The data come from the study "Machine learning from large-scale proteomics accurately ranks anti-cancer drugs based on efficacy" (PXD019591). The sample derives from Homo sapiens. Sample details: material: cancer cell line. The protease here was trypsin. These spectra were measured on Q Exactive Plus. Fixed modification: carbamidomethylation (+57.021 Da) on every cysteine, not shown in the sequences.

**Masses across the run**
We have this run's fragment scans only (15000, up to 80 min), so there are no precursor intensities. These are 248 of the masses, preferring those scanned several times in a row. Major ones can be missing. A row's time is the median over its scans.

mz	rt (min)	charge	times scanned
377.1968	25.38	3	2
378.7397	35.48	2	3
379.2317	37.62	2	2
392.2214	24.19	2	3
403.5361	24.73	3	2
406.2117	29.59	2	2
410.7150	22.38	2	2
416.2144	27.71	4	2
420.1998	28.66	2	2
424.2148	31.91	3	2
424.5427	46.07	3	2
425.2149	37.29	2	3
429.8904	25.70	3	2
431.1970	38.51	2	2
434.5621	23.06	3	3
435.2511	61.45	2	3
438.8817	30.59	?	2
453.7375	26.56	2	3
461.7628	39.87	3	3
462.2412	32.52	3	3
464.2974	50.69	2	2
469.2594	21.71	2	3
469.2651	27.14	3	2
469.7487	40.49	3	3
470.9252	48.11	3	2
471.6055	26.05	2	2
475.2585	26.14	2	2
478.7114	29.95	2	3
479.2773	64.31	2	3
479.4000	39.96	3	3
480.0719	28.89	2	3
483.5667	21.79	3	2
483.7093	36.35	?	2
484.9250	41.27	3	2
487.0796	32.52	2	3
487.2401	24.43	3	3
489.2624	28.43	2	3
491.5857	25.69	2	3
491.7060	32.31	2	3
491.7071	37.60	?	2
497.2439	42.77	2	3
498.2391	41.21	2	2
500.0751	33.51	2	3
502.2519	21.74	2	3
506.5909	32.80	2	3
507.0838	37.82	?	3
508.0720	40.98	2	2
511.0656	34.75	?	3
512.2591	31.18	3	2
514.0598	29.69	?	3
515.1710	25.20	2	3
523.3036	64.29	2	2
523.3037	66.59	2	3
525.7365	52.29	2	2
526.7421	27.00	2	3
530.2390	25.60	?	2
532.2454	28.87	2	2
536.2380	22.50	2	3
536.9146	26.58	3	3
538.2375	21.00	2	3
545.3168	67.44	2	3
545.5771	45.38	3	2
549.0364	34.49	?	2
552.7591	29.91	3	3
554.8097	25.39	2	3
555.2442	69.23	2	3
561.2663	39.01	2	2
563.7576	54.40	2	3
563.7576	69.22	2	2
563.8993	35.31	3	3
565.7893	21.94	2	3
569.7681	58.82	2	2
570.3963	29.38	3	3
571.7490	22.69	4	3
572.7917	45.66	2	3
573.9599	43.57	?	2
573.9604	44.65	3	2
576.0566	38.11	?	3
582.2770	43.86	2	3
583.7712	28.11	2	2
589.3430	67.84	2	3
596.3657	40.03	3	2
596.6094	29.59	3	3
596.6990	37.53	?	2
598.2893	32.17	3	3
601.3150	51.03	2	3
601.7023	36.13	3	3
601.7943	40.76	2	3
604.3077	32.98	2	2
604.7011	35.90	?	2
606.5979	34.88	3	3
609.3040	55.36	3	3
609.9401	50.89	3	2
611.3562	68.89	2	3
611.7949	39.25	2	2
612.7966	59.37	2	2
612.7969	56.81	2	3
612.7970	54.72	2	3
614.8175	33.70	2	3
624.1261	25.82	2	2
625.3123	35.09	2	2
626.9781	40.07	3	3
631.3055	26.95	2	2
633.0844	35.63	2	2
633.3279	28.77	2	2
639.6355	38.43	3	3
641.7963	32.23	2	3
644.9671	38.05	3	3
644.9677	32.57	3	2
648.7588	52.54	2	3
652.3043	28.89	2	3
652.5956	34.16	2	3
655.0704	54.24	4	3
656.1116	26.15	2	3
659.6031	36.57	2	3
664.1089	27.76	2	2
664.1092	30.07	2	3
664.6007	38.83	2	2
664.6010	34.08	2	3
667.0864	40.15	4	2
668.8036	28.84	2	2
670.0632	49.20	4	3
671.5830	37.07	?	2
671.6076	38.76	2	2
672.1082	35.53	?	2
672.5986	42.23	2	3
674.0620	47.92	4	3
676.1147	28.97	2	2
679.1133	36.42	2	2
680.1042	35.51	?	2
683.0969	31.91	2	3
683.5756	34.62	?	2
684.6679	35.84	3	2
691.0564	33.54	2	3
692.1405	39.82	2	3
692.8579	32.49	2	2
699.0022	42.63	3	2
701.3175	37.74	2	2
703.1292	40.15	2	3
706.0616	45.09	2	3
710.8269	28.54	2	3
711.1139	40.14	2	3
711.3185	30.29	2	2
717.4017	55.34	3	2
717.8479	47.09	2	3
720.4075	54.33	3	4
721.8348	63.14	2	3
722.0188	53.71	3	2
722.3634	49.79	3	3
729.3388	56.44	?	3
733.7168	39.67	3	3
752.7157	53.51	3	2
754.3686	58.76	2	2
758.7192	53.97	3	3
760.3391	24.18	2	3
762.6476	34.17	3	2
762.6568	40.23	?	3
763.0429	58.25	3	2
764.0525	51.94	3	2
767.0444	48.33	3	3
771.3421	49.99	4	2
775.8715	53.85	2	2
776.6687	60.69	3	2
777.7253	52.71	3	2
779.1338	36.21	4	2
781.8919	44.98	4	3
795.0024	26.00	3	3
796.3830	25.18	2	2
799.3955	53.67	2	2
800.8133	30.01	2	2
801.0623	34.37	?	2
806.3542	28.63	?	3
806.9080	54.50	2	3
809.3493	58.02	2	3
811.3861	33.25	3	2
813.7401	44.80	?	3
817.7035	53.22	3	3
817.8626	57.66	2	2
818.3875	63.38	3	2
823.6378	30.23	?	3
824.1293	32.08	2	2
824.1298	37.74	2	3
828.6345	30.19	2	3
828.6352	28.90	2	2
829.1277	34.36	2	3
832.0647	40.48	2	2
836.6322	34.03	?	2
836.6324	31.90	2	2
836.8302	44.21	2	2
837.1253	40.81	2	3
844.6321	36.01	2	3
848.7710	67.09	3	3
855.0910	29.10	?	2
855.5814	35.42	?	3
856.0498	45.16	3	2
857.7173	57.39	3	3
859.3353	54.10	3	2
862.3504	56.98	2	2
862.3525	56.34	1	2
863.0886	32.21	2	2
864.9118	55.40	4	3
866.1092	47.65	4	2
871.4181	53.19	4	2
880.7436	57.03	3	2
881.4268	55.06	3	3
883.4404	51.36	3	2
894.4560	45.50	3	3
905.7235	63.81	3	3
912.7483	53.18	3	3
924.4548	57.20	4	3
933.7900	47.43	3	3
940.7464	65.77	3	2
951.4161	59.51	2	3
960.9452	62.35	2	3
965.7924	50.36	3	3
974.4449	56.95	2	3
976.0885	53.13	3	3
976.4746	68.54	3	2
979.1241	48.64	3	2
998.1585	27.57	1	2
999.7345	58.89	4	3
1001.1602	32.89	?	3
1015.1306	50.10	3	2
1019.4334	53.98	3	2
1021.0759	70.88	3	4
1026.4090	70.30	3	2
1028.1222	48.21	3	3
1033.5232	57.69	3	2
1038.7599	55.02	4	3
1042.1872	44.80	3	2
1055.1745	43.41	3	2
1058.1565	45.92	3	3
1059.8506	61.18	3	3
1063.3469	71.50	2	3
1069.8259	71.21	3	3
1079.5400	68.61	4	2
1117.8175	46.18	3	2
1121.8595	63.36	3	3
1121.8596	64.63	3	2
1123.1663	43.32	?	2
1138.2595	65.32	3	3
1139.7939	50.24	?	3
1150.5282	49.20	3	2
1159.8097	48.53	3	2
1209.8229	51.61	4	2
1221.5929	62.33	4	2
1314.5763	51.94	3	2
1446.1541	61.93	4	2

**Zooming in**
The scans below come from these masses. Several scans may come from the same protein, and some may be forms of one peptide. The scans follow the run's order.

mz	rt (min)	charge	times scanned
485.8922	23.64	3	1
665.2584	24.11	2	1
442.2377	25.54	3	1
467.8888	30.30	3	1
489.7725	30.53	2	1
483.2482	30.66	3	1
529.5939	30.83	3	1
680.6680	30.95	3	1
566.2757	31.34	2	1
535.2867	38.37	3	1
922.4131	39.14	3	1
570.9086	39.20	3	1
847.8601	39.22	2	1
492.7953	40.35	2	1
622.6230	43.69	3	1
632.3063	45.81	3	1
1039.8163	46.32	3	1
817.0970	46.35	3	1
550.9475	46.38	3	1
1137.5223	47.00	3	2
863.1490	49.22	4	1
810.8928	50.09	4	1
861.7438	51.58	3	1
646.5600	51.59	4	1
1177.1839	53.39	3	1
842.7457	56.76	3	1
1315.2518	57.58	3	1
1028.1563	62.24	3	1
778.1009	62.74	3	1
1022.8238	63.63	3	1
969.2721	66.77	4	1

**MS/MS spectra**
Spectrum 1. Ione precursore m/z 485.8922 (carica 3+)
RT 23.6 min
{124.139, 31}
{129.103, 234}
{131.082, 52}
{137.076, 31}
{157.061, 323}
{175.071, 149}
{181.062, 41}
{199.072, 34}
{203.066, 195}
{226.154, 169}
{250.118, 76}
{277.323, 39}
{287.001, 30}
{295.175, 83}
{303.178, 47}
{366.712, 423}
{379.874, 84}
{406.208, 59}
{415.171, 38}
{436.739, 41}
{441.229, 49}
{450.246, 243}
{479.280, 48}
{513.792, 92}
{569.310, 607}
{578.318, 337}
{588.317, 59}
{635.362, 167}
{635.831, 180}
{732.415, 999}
Possible peptides:
#1 SDES(ph)PKPGKFQR (confident)
From: Anillin (ANLN, Q9NQW6)
Interpreted peaks: y6 = 732.415, y6²⁺ = 366.712, y10-H3PO4²⁺ = 578.318, y3 = 450.246, b2 = 203.066, y11-H3PO4²⁺ = 635.831, internal-PK = 226.154, y5 = 635.362, a2 = 175.071, y9-H3PO4²⁺ = 513.792, y8²⁺ = 479.280, y2 = 303.178

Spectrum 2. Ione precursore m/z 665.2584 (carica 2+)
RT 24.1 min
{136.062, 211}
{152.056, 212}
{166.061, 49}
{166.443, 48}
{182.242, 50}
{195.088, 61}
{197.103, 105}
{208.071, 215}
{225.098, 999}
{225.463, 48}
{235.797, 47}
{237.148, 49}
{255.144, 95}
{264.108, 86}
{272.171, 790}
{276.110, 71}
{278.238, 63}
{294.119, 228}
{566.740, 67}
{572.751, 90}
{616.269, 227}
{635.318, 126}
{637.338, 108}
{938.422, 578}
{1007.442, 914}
Possible peptides:
#1 SHS(ph)SSEAYEPR (confident)
From: Protein AHNAK2 (AHNAK2, Q8IVF2)
Interpreted peaks: b2 = 225.098, y9-H3PO4 = 1007.442, y2 = 272.171, y8 = 938.422, b3-H3PO4 = 294.119, parent-H3PO4²⁺ = 616.269, y5 = 635.318, a2 = 197.103, y2-NH3 = 255.144, y10-H3PO4²⁺ = 572.751

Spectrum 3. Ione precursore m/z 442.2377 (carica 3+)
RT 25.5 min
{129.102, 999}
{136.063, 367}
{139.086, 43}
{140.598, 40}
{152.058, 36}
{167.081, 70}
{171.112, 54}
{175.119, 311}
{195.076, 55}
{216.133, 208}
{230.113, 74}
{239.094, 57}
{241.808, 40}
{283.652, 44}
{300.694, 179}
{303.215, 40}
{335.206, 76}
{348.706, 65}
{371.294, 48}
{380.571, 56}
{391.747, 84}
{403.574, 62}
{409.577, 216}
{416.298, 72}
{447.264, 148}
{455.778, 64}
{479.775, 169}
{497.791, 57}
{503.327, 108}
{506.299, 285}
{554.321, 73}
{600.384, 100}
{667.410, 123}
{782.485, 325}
Possible peptides:
#1 SKTQLS(ph)PSIKR (confident)
From: Biorientation of chromosomes in cell division protein 1-like 1 (BOD1L1, Q8NFC6)
Interpreted peaks: y7-H3PO4 = 782.485, y1 = 175.119, y9-H3PO4²⁺ = 506.299, parent-H3PO4³⁺ = 409.577, b2 = 216.133, y5²⁺ = 300.694, y4 = 503.327, y5 = 600.384, y7-H3PO4²⁺ = 391.747, y6-H3PO4²⁺ = 335.206, internal-TQ = 230.113, y3 = 416.298, y8-H3PO4²⁺ = 455.778, y2 = 303.215

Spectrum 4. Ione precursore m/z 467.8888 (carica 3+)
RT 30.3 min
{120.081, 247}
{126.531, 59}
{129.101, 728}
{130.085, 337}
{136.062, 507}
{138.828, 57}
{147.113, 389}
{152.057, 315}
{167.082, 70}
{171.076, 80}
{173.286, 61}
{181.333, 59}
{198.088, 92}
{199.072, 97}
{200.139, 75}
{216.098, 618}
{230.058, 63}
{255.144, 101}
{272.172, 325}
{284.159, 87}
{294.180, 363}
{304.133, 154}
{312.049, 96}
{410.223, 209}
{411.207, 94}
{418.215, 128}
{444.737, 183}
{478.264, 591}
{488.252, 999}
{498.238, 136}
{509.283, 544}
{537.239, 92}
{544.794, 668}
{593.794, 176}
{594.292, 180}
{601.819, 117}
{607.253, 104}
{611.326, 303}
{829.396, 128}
Possible peptides:
#1 TNLSGRQS(ph)PSFK (probable)
From: Serine/threonine-protein phosphatase 4 regulatory subunit 3A (PPP4R3A, Q6IN85)
Interpreted peaks: y9-H3PO4²⁺ = 488.252, y1-H2O = 129.101, y10-H3PO4²⁺ = 544.794, b2 = 216.098, y4 = 478.264, y1 = 147.113, y2 = 294.180, y1-NH3 = 130.085, b6-H2O = 611.326, Imm-F = 120.081, y8-H3PO4²⁺ = 444.737, y11-H3PO4²⁺ = 601.819, b2-NH3 = 199.072, b2-H2O = 198.088, y9²⁺ = 537.239

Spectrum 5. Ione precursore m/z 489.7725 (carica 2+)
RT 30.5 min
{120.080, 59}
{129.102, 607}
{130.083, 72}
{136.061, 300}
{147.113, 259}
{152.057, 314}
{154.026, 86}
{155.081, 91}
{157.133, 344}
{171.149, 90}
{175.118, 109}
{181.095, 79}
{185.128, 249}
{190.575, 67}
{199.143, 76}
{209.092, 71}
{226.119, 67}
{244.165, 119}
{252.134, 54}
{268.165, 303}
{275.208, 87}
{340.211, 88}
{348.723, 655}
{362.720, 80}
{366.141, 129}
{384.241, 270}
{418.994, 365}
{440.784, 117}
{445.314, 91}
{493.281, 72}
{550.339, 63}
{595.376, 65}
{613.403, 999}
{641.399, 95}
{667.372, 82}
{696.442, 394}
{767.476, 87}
Possible peptides:
#1 LAT(ph)PAGLKK (confident)
From: DNA polymerase delta subunit 3 (POLD3, Q15054)
Interpreted peaks: y6 = 613.403, y7-H3PO4²⁺ = 348.723, y1-H2O = 129.102, y7-H3PO4 = 696.442, a2 = 157.133, b3-H3PO4 = 268.165, y8-H3PO4²⁺ = 384.241, y1 = 147.113, b2 = 185.128, b3 = 366.141, parent-H3PO4²⁺ = 440.784, y4 = 445.314, y8-H3PO4 = 767.476, y2 = 275.208, b6-H3PO4 = 493.281, internal-PAG = 226.119

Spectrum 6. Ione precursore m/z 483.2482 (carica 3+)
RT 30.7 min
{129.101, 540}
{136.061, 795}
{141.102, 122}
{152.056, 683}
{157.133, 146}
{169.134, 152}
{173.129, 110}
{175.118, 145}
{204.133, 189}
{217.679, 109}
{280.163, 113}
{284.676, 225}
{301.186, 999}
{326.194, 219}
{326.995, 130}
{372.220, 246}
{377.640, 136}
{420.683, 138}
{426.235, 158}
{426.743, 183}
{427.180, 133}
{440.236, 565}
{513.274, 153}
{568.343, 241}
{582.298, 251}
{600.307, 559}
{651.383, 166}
Possible peptides:
#1 SRAPTSVT(ph)PVAPGK (confident)
From: mRNA-decapping enzyme 1B (DCP1B, Q8IZD4)
Interpreted peaks: y3 = 301.186, b9-H3PO4²⁺ = 440.236, b6 = 600.307, y1-H2O = 129.101, b6-H2O = 582.298, y4 = 372.220, y6 = 568.343, y6²⁺ = 284.676, y7-H3PO4²⁺ = 326.194, y2 = 204.133, y7-H3PO4 = 651.383, b5 = 513.274

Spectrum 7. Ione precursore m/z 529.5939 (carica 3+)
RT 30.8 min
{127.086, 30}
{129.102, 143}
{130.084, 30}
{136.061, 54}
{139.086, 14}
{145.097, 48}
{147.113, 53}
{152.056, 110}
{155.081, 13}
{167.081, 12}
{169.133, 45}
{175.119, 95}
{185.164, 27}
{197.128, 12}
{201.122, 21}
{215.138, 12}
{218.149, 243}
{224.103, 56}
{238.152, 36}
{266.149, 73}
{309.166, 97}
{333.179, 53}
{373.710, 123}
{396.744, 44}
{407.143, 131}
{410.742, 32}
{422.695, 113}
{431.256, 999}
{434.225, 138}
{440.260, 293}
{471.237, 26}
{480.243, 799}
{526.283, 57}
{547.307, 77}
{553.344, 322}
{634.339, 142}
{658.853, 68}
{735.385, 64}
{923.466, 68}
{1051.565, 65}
Possible peptides:
#1 ATS(ph)PVKSTTSITDAK (probable)
From: Anillin (ANLN, Q9NQW6)
Interpreted peaks: y2 = 218.149, y1-H2O = 129.102, y6 = 634.339, y4 = 434.225, y5 = 547.307, y9 = 923.466, y13-H3PO4²⁺ = 658.853, y10 = 1051.565, y7 = 735.385, y10²⁺ = 526.283, y3 = 333.179, y1 = 147.113, a2 = 145.097, y1-NH3 = 130.084, y2-NH3 = 201.122, b2-H2O = 155.081

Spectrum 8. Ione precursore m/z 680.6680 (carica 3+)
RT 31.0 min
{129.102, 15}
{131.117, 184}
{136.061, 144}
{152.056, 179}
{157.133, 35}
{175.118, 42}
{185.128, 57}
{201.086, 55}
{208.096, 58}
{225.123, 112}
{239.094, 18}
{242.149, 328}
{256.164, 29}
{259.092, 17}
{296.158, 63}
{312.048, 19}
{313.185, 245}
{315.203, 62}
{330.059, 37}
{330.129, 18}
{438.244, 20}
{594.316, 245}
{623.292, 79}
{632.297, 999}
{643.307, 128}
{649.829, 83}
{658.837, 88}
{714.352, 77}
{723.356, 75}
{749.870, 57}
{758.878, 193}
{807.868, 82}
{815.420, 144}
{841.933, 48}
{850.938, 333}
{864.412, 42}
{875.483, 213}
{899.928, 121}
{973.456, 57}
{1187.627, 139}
Possible peptides:
#1 LQALAEEPSQPHTRS(ph)PAK (likely)
#2 LQALAEEPSQPHT(ph)RSPAK (unlikely)
From: Rho guanine nucleotide exchange factor 16 (ARHGEF16, Q5VV41)
Interpreted peaks (top candidate): y16-H3PO4²⁺ = 850.938, b2 = 242.149, b3 = 313.185, y11-H3PO4²⁺ = 594.316, y8-H3PO4 = 875.483, y14-H3PO4²⁺ = 758.878, y15-H3PO4²⁺ = 815.420, y11-H3PO4 = 1187.627, y11²⁺ = 643.307, y16²⁺ = 899.928, b2-NH3 = 225.123, y12-H3PO4²⁺ = 658.837, y14²⁺ = 807.868, y13-H3PO4²⁺ = 723.356, b3-NH3 = 296.158, y3 = 315.203, internal-AL = 185.128, y8 = 973.456, internal-AE = 201.086, y15²⁺ = 864.412, internal-AL-CO = 157.133, internal-ALA = 256.164, y8-H3PO4²⁺ = 438.244, internal-AEE = 330.129, internal-EE = 259.092, y1-H2O = 129.102

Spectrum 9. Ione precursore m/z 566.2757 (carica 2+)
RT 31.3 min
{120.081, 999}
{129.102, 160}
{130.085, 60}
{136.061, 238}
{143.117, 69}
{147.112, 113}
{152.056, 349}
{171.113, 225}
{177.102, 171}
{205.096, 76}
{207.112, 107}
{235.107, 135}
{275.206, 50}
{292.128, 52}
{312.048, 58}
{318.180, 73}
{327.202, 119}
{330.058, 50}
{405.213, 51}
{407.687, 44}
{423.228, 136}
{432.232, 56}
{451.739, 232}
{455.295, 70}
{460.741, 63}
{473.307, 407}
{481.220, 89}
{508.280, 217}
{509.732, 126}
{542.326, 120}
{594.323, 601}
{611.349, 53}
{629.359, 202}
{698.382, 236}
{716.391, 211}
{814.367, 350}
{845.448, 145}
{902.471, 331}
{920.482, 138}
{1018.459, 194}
Possible peptides:
#1 LGFSSS(ph)PTKK (confident)
From: Protein AHNAK2 (AHNAK2, Q8IVF2)
Interpreted peaks: Imm-F = 120.081, y4 = 473.307, y7 = 814.367, b2 = 171.113, y7-H3PO4 = 716.391, y6-H3PO4 = 629.359, y9 = 1018.459, internal-GF-CO = 177.102, y1-H2O = 129.102, y9-H3PO4 = 920.482, internal-FS = 235.107, y9²⁺ = 509.732, y5-H3PO4 = 542.326, internal-PTK = 327.202, y1 = 147.112, internal-FS-CO = 207.112, y8²⁺ = 481.220, internal-GF = 205.096, b3 = 318.180, y4-H2O = 455.295, a2 = 143.117, y9-H3PO4²⁺ = 460.741, y1-NH3 = 130.085, y8-H3PO4²⁺ = 432.232, internal-GFS = 292.128, b4 = 405.213, y2 = 275.206, y7²⁺ = 407.687

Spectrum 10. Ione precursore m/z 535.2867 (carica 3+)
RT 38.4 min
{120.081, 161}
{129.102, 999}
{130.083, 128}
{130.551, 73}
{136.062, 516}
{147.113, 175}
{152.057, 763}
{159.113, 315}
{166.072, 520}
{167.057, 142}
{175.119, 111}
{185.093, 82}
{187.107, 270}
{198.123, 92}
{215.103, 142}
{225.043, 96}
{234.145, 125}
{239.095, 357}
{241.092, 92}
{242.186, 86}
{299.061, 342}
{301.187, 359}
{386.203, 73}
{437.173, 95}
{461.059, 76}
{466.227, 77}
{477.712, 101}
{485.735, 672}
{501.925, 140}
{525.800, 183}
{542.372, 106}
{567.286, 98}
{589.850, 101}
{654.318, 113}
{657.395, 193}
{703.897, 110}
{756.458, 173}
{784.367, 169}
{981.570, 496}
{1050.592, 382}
Possible peptides:
#1 VDLKS(ph)PQVDIKGPK (confident)
From: Protein AHNAK2 (AHNAK2, Q8IVF2)
Interpreted peaks: y1-H2O = 129.102, y9 = 981.570, y10-H3PO4 = 1050.592, y3 = 301.187, a2 = 187.107, y6 = 657.395, y10-H3PO4²⁺ = 525.800, y1 = 147.113, y7 = 756.458, b2 = 215.103, y13-H3PO4²⁺ = 703.897, y5 = 542.372, y11-H3PO4²⁺ = 589.850

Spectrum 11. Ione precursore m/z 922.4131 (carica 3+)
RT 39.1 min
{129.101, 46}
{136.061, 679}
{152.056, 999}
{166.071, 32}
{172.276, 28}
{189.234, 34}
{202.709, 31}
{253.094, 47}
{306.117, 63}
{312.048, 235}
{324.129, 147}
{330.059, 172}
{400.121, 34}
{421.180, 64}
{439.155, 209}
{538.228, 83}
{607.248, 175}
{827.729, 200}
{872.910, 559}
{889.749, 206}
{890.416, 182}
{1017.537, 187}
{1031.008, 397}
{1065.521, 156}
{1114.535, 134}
Possible peptides:
#1 DAHDVS(ph)PTSTDTEAQLTVERQEQK (possible)
From: Protein AHNAK2 (AHNAK2, Q8IVF2), if the peptide is right
Interpreted peaks: y18²⁺ = 1031.008, b4 = 439.155, parent-H3PO4³⁺ = 889.749, y8 = 1017.537, b6-H3PO4 = 607.248, y19-H3PO4²⁺ = 1065.521, b3 = 324.129, b5 = 538.228, b3-H2O = 306.117, y1-H2O = 129.101

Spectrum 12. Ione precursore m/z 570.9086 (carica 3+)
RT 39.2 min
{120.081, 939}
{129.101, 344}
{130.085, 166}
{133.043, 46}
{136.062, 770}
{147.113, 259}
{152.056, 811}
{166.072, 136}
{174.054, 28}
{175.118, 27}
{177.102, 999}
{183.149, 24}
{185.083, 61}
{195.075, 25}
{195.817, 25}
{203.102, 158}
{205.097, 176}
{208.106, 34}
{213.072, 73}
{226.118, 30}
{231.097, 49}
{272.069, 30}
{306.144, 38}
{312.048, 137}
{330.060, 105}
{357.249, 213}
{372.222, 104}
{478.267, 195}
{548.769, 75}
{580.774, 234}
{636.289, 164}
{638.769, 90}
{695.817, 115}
Possible peptides:
#1 GFTECEM(ox)TKSS(ph)PLK (likely)
#2 GFTECEM(ox)TKS(ph)SPLK (unlikely)
#3 GFTECEM(ox)T(ph)KSSPLK (unlikely)
From: Anillin (ANLN, Q9NQW6)
Interpreted peaks (top candidate): a2 = 177.102, Imm-F = 120.081, y1-H2O = 129.101, y1 = 147.113, y3 = 357.249, b2 = 205.097, y1-NH3 = 130.085, internal-TE-CO = 203.102, y10²⁺ = 638.769, internal-TE = 231.097, Imm-C(cam) = 133.043, b3 = 306.144

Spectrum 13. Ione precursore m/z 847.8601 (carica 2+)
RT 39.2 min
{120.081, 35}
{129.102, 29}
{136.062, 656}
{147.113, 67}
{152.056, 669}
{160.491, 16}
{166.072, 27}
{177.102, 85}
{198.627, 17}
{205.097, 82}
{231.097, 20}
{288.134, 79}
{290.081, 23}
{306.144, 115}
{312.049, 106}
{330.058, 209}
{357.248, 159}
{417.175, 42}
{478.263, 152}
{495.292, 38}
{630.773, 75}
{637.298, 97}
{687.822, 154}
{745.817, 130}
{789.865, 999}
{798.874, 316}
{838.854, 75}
Possible peptides:
#1 GFTECEMTKSS(ph)PLK (likely)
#2 GFTECEMTKS(ph)SPLK (unlikely)
#3 GFTECEMT(ph)KSSPLK (unlikely)
From: Anillin (ANLN, Q9NQW6)
Interpreted peaks (top candidate): parent-H3PO4²⁺ = 798.874, y3 = 357.248, y12²⁺ = 745.817, b3 = 306.144, a2 = 177.102, b2 = 205.097, b3-H2O = 288.134, parent-H2O²⁺ = 838.854, y10²⁺ = 630.773, y1 = 147.113, b4-H2O = 417.175, Imm-F = 120.081, y1-H2O = 129.102

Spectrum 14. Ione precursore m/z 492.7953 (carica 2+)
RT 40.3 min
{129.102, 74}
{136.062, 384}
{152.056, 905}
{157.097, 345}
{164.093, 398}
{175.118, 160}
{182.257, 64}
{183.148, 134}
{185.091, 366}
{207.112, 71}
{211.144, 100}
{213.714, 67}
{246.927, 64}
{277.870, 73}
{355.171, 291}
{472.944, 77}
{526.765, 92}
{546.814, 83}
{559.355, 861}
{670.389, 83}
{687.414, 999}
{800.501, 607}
Possible peptides:
#1 SPLQSVVVR (probable)
From: Thyroid hormone receptor-associated protein 3 (THRAP3, Q9Y2W1)
Interpreted peaks: y6 = 687.414, y5 = 559.355, y7 = 800.501, b2 = 185.091, a2 = 157.097, y1 = 175.118, internal-PL-CO = 183.148, internal-PL = 211.144, y6-NH3 = 670.389

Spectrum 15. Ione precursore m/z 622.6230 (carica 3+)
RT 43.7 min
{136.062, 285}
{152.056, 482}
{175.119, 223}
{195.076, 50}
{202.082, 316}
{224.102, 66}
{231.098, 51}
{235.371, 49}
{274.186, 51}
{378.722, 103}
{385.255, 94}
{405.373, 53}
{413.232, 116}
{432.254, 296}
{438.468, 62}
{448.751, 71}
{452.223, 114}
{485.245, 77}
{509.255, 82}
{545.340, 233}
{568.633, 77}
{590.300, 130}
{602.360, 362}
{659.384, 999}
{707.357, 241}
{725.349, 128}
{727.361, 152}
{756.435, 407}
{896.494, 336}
Possible peptides:
#1 SNIHSSVM(ox)AS(ph)PGGLSAVR (confident)
From: Anillin (ANLN, Q9NQW6)
Interpreted peaks: y7 = 659.384, y8 = 756.435, y6 = 602.360, y10-H3PO4 = 896.494, b2 = 202.082, y4 = 432.254, b7-H2O = 707.357, y5 = 545.340, y1 = 175.119, y15-H3PO4²⁺ = 727.361, b7 = 725.349, y9-H3PO4²⁺ = 413.232, b4 = 452.223, y8²⁺ = 378.722, y10-H3PO4²⁺ = 448.751, y2 = 274.186

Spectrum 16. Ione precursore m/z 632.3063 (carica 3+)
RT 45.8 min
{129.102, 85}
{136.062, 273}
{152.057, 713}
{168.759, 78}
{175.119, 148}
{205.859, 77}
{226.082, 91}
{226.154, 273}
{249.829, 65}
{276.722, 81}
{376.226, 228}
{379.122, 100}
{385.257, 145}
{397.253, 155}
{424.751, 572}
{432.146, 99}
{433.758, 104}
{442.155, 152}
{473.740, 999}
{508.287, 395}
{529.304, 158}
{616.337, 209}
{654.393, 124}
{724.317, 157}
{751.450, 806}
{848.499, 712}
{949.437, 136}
Possible peptides:
#1 (pyro)-QNDTPKGPQPPTVS(ph)PIR (probable)
#2 (pyro)-QNDTPKGPQPPT(ph)VSPIR (unlikely)
From: 28S rRNA (cytosine(4447)-C(5))-methyltransferase (NOP2, P46087)
Interpreted peaks (top candidate): y8²⁺ = 473.740, y7-H3PO4 = 751.450, y8-H3PO4 = 848.499, y8-H3PO4²⁺ = 424.751, internal-PKGPQ = 508.287, internal-PK = 226.154, y7-H3PO4²⁺ = 376.226, b7 = 724.317, b4 = 442.155, y1 = 175.119, y3 = 385.257, b9 = 949.437, y6-H3PO4 = 654.393, b2 = 226.082

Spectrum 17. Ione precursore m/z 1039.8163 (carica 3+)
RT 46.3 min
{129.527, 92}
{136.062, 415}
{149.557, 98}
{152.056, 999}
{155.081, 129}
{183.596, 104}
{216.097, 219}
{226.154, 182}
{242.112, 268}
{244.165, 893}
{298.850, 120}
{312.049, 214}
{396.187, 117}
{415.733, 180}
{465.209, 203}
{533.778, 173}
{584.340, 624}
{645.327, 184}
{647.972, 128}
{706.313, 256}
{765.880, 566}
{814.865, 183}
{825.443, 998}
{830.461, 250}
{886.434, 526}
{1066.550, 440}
Possible peptides:
#1 TNLTSQSSTTNLPGSPGSPGS(ph)PGSPGSPGSVPK (possible)
#2 TNLTSQSSTTNLPGSPGS(ph)PGSPGSPGSPGSVPK (possible)
From: Serine/threonine-protein phosphatase 4 regulatory subunit 3A (PPP4R3A, Q6IN85)
Interpreted peaks (top candidate): y9 = 825.443, y2 = 244.165, y6 = 584.340, y18-H3PO4²⁺ = 765.880, y21-H3PO4²⁺ = 886.434, y12 = 1066.550, internal-PGS = 242.112, b2 = 216.097, y18²⁺ = 814.865, y2-H2O = 226.154, y12²⁺ = 533.778, internal-PG = 155.081, internal-PGSPG = 396.187

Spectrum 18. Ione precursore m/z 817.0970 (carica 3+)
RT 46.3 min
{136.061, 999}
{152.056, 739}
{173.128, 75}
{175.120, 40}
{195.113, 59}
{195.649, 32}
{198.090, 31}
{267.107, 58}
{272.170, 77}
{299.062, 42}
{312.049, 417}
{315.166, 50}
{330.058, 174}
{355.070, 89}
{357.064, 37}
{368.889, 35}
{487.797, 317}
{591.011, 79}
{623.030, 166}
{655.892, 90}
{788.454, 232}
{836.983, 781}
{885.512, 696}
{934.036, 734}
Possible peptides:
#1 SLNST(ph)PPPPPAPAPAPPPALARPR (possible)
#2 SLNS(ph)TPPPPPAPAPAPPPALARPR (unlikely)
#3 S(ph)LNSTPPPPPAPAPAPPPALARPR (unlikely)
From: Epidermal growth factor receptor kinase substrate 8-like protein 1 (EPS8L1, Q8TE68)
Interpreted peaks (top candidate): y17²⁺ = 836.983, y19²⁺ = 934.036, y18²⁺ = 885.512, y9²⁺ = 487.797, y16²⁺ = 788.454, y13²⁺ = 655.892, y2 = 272.170, a2 = 173.128, internal-PP = 195.113, b3 = 315.166, y1 = 175.120

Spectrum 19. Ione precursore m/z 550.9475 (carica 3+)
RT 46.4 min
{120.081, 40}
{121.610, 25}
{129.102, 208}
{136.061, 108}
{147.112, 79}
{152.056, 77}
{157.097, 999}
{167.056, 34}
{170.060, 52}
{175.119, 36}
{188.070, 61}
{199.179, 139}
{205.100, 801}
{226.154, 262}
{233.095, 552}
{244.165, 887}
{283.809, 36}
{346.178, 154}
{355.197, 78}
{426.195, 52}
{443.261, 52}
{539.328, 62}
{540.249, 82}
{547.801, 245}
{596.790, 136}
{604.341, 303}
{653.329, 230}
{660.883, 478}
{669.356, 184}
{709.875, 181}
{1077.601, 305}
Possible peptides:
#1 TMLLLSRS(ph)PEAQPK (likely)
#2 TMLLLS(ph)RSPEAQPK (unlikely)
From: Double-stranded RNA-specific adenosine deaminase (ADAR, P55265)
Interpreted peaks (top candidate): y2 = 244.165, a2 = 205.100, b2 = 233.095, y12-H3PO4²⁺ = 660.883, y11-H3PO4²⁺ = 604.341, y2-H2O = 226.154, y10-H3PO4²⁺ = 547.801, y11²⁺ = 653.329, y1-H2O = 129.102, y6 = 669.356, y12²⁺ = 709.875, b3 = 346.178, y10²⁺ = 596.790, y9²⁺ = 540.249, y1 = 147.112, y3-NH3 = 355.197, internal-PEAQ = 426.195, y4 = 443.261

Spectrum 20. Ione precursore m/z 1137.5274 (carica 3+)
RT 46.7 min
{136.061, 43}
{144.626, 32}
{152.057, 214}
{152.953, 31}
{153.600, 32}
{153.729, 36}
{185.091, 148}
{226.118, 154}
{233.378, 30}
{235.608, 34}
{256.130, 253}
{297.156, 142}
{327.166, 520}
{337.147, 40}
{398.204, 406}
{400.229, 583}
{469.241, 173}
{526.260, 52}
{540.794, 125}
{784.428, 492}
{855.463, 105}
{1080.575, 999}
Possible peptides:
#1 (ac)-AAAAAAGSGT(ph)PREEEGPAGEAAASQPQAPTSVPGAR (possible)
#2 (ac)-AAAAAAGSGTPREEEGPAGEAAAS(ph)QPQAPTSVPGAR (unlikely)
#3 (ac)-AAAAAAGS(ph)GTPREEEGPAGEAAASQPQAPTSVPGAR (unlikely)
From: DNA polymerase epsilon subunit 4 (POLE4, Q9NR33)
Interpreted peaks (top candidate): y11 = 1080.575, y4 = 400.229, b4 = 327.166, y8 = 784.428, b5 = 398.204, b3 = 256.130, b6 = 469.241, internal-QP = 226.118, b2 = 185.091, internal-PQA = 297.156, y11²⁺ = 540.794, y9 = 855.463, b7 = 526.260

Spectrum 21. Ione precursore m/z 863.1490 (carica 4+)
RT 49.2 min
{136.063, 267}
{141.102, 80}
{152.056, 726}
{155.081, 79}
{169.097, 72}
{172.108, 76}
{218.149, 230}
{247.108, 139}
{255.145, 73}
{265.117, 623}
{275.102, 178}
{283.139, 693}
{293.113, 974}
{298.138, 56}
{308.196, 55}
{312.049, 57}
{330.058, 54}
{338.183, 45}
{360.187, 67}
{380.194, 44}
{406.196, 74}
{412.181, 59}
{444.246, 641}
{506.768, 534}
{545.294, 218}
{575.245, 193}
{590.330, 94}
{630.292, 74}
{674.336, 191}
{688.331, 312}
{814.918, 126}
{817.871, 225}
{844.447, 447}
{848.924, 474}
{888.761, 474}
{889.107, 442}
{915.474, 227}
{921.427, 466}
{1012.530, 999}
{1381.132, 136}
Possible peptides:
#1 EYIPGQPPLSQSSDSS(ph)PTRNSEPAGLETPEAK (unlikely)
#2 EYIPGQPPLSQSS(ph)DSSPTRNSEPAGLETPEAK (unlikely)
#3 EYIPGQPPLS(ph)QSSDSSPTRNSEPAGLETPEAK (unlikely)
#4 EYIPGQPPLSQS(ph)SDSSPTRNSEPAGLETPEAK (unlikely)
From: Bifunctional glutamate/proline--tRNA ligase (EPRS1, P07814), if the peptide is right
Interpreted peaks (top candidate): y10 = 1012.530, b2 = 293.113, internal-PGQ = 283.139, y4 = 444.246, a2 = 265.117, y10²⁺ = 506.768, y16²⁺ = 848.924, y26³⁺ = 921.427, y8 = 844.447, b6 = 688.331, y2 = 218.149, y9 = 915.474, y5 = 545.294, y6 = 674.336, b2-H2O = 275.102, internal-PGQPPL = 590.330, internal-PA-CO = 141.102, internal-PG = 155.081, b3 = 406.196, internal-PA = 169.097, internal-EPA = 298.138, internal-PPL = 308.196, internal-PGQP = 380.194

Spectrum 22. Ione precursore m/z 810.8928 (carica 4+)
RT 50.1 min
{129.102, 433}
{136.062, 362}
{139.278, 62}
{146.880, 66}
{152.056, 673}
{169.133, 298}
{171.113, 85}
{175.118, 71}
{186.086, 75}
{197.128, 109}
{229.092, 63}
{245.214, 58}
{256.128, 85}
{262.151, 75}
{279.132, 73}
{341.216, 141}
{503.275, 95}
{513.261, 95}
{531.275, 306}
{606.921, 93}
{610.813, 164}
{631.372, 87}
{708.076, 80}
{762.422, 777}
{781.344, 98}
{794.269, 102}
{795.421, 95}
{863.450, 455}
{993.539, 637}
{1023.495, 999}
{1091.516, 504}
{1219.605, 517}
Possible peptides:
#1 KVS(ph)GTLDTPEKTVDSQGPTPVCTPTFLER (unlikely)
#2 KVSGT(ph)LDTPEKTVDSQGPTPVCTPTFLER (unlikely)
#3 KVSGTLDT(ph)PEKTVDSQGPTPVCTPTFLER (unlikely)
From: MKI67 FHA domain-interacting nucleolar phosphoprotein (NIFK, Q9BYG3), if the peptide is right
Interpreted peaks (top candidate): y8 = 1023.495, y6 = 762.422, y10 = 1219.605, y7 = 863.450, b7 = 781.344, internal-GPT = 256.128, y1 = 175.118

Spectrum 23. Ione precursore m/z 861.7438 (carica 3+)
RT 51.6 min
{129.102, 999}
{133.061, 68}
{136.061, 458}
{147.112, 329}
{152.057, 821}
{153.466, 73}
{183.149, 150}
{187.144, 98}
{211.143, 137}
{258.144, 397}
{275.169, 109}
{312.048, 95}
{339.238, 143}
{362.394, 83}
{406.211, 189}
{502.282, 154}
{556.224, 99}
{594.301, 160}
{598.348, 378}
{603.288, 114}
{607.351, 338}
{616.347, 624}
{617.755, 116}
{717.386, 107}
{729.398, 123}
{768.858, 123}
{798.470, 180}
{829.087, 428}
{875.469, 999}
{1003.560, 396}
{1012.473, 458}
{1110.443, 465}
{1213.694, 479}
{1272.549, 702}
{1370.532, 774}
Possible peptides:
#1 T(ph)LDRSGDLGDMEPLKGTTPLMQK (possible)
#2 TLDRS(ph)GDLGDMEPLKGTTPLMQK (unlikely)
From: a variant or close relative of Catenin delta-1 (CTNND1, O60716)
Interpreted peaks (top candidate): y8 = 875.469, y1-H2O = 129.102, b12 = 1370.532, b12-H3PO4 = 1272.549, y5 = 616.347, y11 = 1213.694, b10 = 1110.443, b10-H3PO4 = 1012.473, parent-H3PO4³⁺ = 829.087, y2-NH3 = 258.144, y9 = 1003.560, y11-H2O²⁺ = 598.348, y11²⁺ = 607.351, y1 = 147.112, y3 = 406.211, y9²⁺ = 502.282, internal-PL-CO = 183.149, internal-PLK = 339.238, internal-PL = 211.143, y2 = 275.169

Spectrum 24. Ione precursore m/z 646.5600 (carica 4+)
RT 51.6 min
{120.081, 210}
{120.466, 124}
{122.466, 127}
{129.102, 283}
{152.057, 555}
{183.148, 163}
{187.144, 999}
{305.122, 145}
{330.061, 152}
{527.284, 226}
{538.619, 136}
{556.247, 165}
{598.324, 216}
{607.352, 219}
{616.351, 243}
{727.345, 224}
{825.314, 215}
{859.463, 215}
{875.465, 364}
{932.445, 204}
Possible peptides:
#1 TLDRS(ph)GDLGDMEPLKGTTPLMQK (possible)
#2 T(ph)LDRSGDLGDMEPLKGTTPLMQK (unlikely)
From: a variant or close relative of Catenin delta-1 (CTNND1, O60716), if the peptide is right
Interpreted peaks (top candidate): a2 = 187.144, y8 = 875.465, y1-H2O = 129.102, y5 = 616.351, b7-H3PO4 = 727.345, y11²⁺ = 607.352, b7 = 825.314

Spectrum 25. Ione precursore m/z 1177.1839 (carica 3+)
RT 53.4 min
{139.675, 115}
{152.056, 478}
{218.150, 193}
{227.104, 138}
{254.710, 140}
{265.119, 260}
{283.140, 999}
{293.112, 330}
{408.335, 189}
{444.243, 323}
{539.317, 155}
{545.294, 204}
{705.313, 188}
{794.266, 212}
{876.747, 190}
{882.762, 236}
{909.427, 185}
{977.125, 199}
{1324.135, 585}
Possible peptides: unknown

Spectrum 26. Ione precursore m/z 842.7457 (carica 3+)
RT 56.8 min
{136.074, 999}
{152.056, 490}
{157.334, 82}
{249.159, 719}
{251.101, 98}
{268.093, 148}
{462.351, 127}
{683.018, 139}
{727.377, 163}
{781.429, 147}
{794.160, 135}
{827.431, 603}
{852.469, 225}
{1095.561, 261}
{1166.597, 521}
Possible peptides:
#1 IYS(ph)QSTLSLSTVANEAHNNLGVK (unlikely)
#2 IY(ph)SQSTLSLSTVANEAHNNLGVK (unlikely)
#3 IYSQS(ph)TLSLSTVANEAHNNLGVK (unlikely)
#4 IYSQST(ph)LSLSTVANEAHNNLGVK (unlikely)
From: Calmodulin-regulated spectrin-associated protein 3 (CAMSAP3, Q9P1Y5)
Interpreted peaks (top candidate): Imm-Y = 136.074, a2 = 249.159, y16²⁺ = 827.431, y11 = 1166.597, y10 = 1095.561, y8 = 852.469, y14²⁺ = 727.377, y7 = 781.429

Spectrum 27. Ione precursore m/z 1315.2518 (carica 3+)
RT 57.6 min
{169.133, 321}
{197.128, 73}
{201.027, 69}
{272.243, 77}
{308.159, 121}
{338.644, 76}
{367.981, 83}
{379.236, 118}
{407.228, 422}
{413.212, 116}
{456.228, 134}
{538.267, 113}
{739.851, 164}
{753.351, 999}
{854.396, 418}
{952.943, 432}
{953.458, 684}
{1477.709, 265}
Possible peptides:
#1 (pyro)-QVPVMQGTGM(ox)QGASIQGGSQPGGFS(ph)PGQNQVTPQDHEK (possible)
From: Cleavage stimulation factor subunit 2 (CSTF2, P33240), if the peptide is right
Interpreted peaks: y6 = 753.351, y8 = 953.458, y18-H3PO4²⁺ = 952.943, b4 = 407.228, y7 = 854.396, internal-VP-CO = 169.133, y13 = 1477.709, internal-PVMQ = 456.228, b3 = 308.159, y3 = 413.212, b5 = 538.267, internal-VP = 197.128

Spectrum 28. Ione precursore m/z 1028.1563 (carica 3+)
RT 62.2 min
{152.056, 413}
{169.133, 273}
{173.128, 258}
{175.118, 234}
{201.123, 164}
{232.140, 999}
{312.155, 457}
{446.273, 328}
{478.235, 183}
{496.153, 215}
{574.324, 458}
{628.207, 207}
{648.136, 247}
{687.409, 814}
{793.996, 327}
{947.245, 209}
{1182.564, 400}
Possible peptides:
#1 TVQPVAM(ox)GPDGLPVDASSVS(ph)NNYIQTLGR (possible)
#2 TVQPVAM(ox)GPDGLPVDASS(ph)VSNNYIQTLGR (unlikely)
#3 TVQPVAM(ox)GPDGLPVDAS(ph)SVSNNYIQTLGR (unlikely)
From: Catenin delta-1 (CTNND1, O60716)
Interpreted peaks (top candidate): y2 = 232.140, y6 = 687.409, y5 = 574.324, b3-NH3 = 312.155, b12 = 1182.564, y4 = 446.273, a2 = 173.128, y1 = 175.118, b2 = 201.123

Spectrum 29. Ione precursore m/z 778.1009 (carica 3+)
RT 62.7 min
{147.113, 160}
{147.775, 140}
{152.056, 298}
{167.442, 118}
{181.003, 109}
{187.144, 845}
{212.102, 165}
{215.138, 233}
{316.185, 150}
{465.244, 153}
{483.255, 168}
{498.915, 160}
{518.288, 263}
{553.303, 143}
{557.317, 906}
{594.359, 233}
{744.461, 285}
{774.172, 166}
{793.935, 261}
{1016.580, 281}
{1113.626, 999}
Possible peptides:
#1 TITLVKS(ph)PISVPGGSALISNLGK (likely)
#2 TITLVKSPIS(ph)VPGGSALISNLGK (unlikely)
From: Host cell factor 1 (HCFC1, P51610)
Interpreted peaks (top candidate): y12 = 1113.626, y12²⁺ = 557.317, a2 = 187.144, y7 = 744.461, y11 = 1016.580, y5 = 518.288, b2 = 215.138, internal-PGGSAL = 483.255, internal-PGG = 212.102, y1 = 147.113, b3 = 316.185

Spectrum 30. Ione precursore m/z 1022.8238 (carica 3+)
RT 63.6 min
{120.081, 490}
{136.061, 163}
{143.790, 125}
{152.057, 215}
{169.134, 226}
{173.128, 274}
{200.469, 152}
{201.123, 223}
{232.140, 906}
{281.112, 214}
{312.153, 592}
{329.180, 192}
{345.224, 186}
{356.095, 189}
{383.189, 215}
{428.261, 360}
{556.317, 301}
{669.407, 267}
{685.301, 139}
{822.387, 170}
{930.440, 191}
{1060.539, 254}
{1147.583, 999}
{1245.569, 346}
Possible peptides:
#1 TVQPVAMGPDGLPVDASSVSNNYIQT(ph)LGR (probable)
From: Catenin delta-1 (CTNND1, O60716)
Interpreted peaks: y10-H3PO4 = 1147.583, y2 = 232.140, b3-NH3 = 312.153, y4-H3PO4 = 428.261, y10 = 1245.569, y5-H3PO4 = 556.317, a2 = 173.128, y6-H3PO4 = 669.407, y9-H3PO4 = 1060.539, b2 = 201.123, internal-PDGL = 383.189, b3 = 329.180, y7 = 930.440, y3 = 345.224

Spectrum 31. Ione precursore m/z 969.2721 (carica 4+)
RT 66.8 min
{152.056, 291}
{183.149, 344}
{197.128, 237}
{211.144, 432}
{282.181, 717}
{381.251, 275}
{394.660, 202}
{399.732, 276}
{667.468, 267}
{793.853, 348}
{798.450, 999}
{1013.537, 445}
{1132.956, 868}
Possible peptides:
#1 VPLAPITDPQQLQLS(ph)PLKGLSLVDKENTPPALSGTR (possible)
#2 VPLAPITDPQQLQLSPLKGLS(ph)LVDKENTPPALSGTR (unlikely)
#3 VPLAPIT(ph)DPQQLQLSPLKGLSLVDKENTPPALSGTR (unlikely)
From: Ribonucleoside-diphosphate reductase subunit M2 (RRM2, P31350), if the peptide is right
Interpreted peaks (top candidate): y8 = 798.450, internal-PLA = 282.181, y10 = 1013.537, y8²⁺ = 399.732, b4 = 381.251, b2 = 197.128

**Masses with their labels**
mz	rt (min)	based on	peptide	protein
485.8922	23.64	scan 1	SDES(ph)PKPGKFQR	ANLN
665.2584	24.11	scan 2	SHS(ph)SSEAYEPR	AHNAK2
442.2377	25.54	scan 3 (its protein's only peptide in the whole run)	SKTQLS(ph)PSIKR	BOD1L1 (rests on one peptide)
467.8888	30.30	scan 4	TNLSGRQS(ph)PSFK	PPP4R3A
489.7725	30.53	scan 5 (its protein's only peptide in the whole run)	LAT(ph)PAGLKK	POLD3 (rests on one peptide)
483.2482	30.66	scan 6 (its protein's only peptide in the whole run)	SRAPTSVT(ph)PVAPGK	DCP1B (rests on one peptide)
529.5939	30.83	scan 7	ATS(ph)PVKSTTSITDAK	ANLN
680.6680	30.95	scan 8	LQALAEEPSQPHTRS(ph)PAK (site uncertain)	ARHGEF16
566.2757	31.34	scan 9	LGFSSS(ph)PTKK	AHNAK2
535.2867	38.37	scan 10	VDLKS(ph)PQVDIKGPK	AHNAK2
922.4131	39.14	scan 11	DAHDVS(ph)PTSTDTEAQLTVERQEQK (uncertain)	AHNAK2, if the peptide is right
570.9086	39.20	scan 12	GFTECEM(ox)TKSS(ph)PLK (site uncertain)	ANLN
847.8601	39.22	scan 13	GFTECEMTKSS(ph)PLK (site uncertain)	ANLN
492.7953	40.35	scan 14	SPLQSVVVR	THRAP3
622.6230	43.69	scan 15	SNIHSSVM(ox)AS(ph)PGGLSAVR	ANLN
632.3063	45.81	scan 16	(pyro)-QNDTPKGPQPPTVS(ph)PIR (site uncertain)	NOP2
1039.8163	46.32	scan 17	TNLTSQSSTTNLPGSPGSPGS(ph)PGSPGSPGSVPK (site uncertain)	PPP4R3A
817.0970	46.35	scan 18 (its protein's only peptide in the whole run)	SLNST(ph)PPPPPAPAPAPPPALARPR (site uncertain)	EPS8L1 (rests on one peptide)
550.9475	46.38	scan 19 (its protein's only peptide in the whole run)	TMLLLSRS(ph)PEAQPK (site uncertain)	ADAR (rests on one peptide)
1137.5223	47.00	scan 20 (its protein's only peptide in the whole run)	(ac)-AAAAAAGSGT(ph)PREEEGPAGEAAASQPQAPTSVPGAR (site uncertain)	POLE4 (rests on one peptide)
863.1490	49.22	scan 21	EYIPGQPPLSQSSDSS(ph)PTRNSEPAGLETPEAK (only a guess)	EPRS1, if the peptide is right
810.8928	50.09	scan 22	KVS(ph)GTLDTPEKTVDSQGPTPVCTPTFLER (only a guess)	NIFK, if the peptide is right
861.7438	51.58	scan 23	T(ph)LDRSGDLGDMEPLKGTTPLMQK (site uncertain)	a variant or close relative of CTNND1
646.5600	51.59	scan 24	TLDRS(ph)GDLGDMEPLKGTTPLMQK (only a guess)	a variant or close relative of CTNND1, if the peptide is right
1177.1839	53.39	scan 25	not assigned	-
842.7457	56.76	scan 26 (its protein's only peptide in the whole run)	IYS(ph)QSTLSLSTVANEAHNNLGVK (site uncertain)	CAMSAP3 (rests on one peptide)
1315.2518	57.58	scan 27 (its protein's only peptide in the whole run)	(pyro)-QVPVMQGTGM(ox)QGASIQGGSQPGGFS(ph)PGQNQVTPQDHEK (uncertain)	CSTF2, if the peptide is right (rests on one peptide)
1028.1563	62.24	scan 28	TVQPVAM(ox)GPDGLPVDASSVS(ph)NNYIQTLGR (site uncertain)	CTNND1
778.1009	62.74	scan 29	TITLVKS(ph)PISVPGGSALISNLGK (site uncertain)	HCFC1
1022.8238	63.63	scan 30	TVQPVAMGPDGLPVDASSVSNNYIQT(ph)LGR	CTNND1
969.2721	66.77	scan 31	VPLAPITDPQQLQLS(ph)PLKGLSLVDKENTPPALSGTR (only a guess)	RRM2, if the peptide is right

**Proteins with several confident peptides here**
- Scans 1, 7, 12, 13 and 15: 4 peptides of Anillin (ANLN, Q9NQW6). These scans cover residues 293-307, 508-521, 639-650 and 918-935 of its 1124 residues.
- Scans 2, 9 and 10: 3 peptides of Protein AHNAK2 (AHNAK2, Q8IVF2). These scans cover residues 278-288, 3404-3417 and 5702-5711 of its 5795 residues. Scan 11 may belong here too.
- Scans 4 and 17: 2 peptides of Serine/threonine-protein phosphatase 4 regulatory subunit 3A (PPP4R3A, Q6IN85). These scans cover residues 734-745 and 754-786 of its 833 residues.
- Scans 23, 28 and 30: 2 peptides of Catenin delta-1 (CTNND1, O60716) or of its close relatives. Scan 24 may belong here too.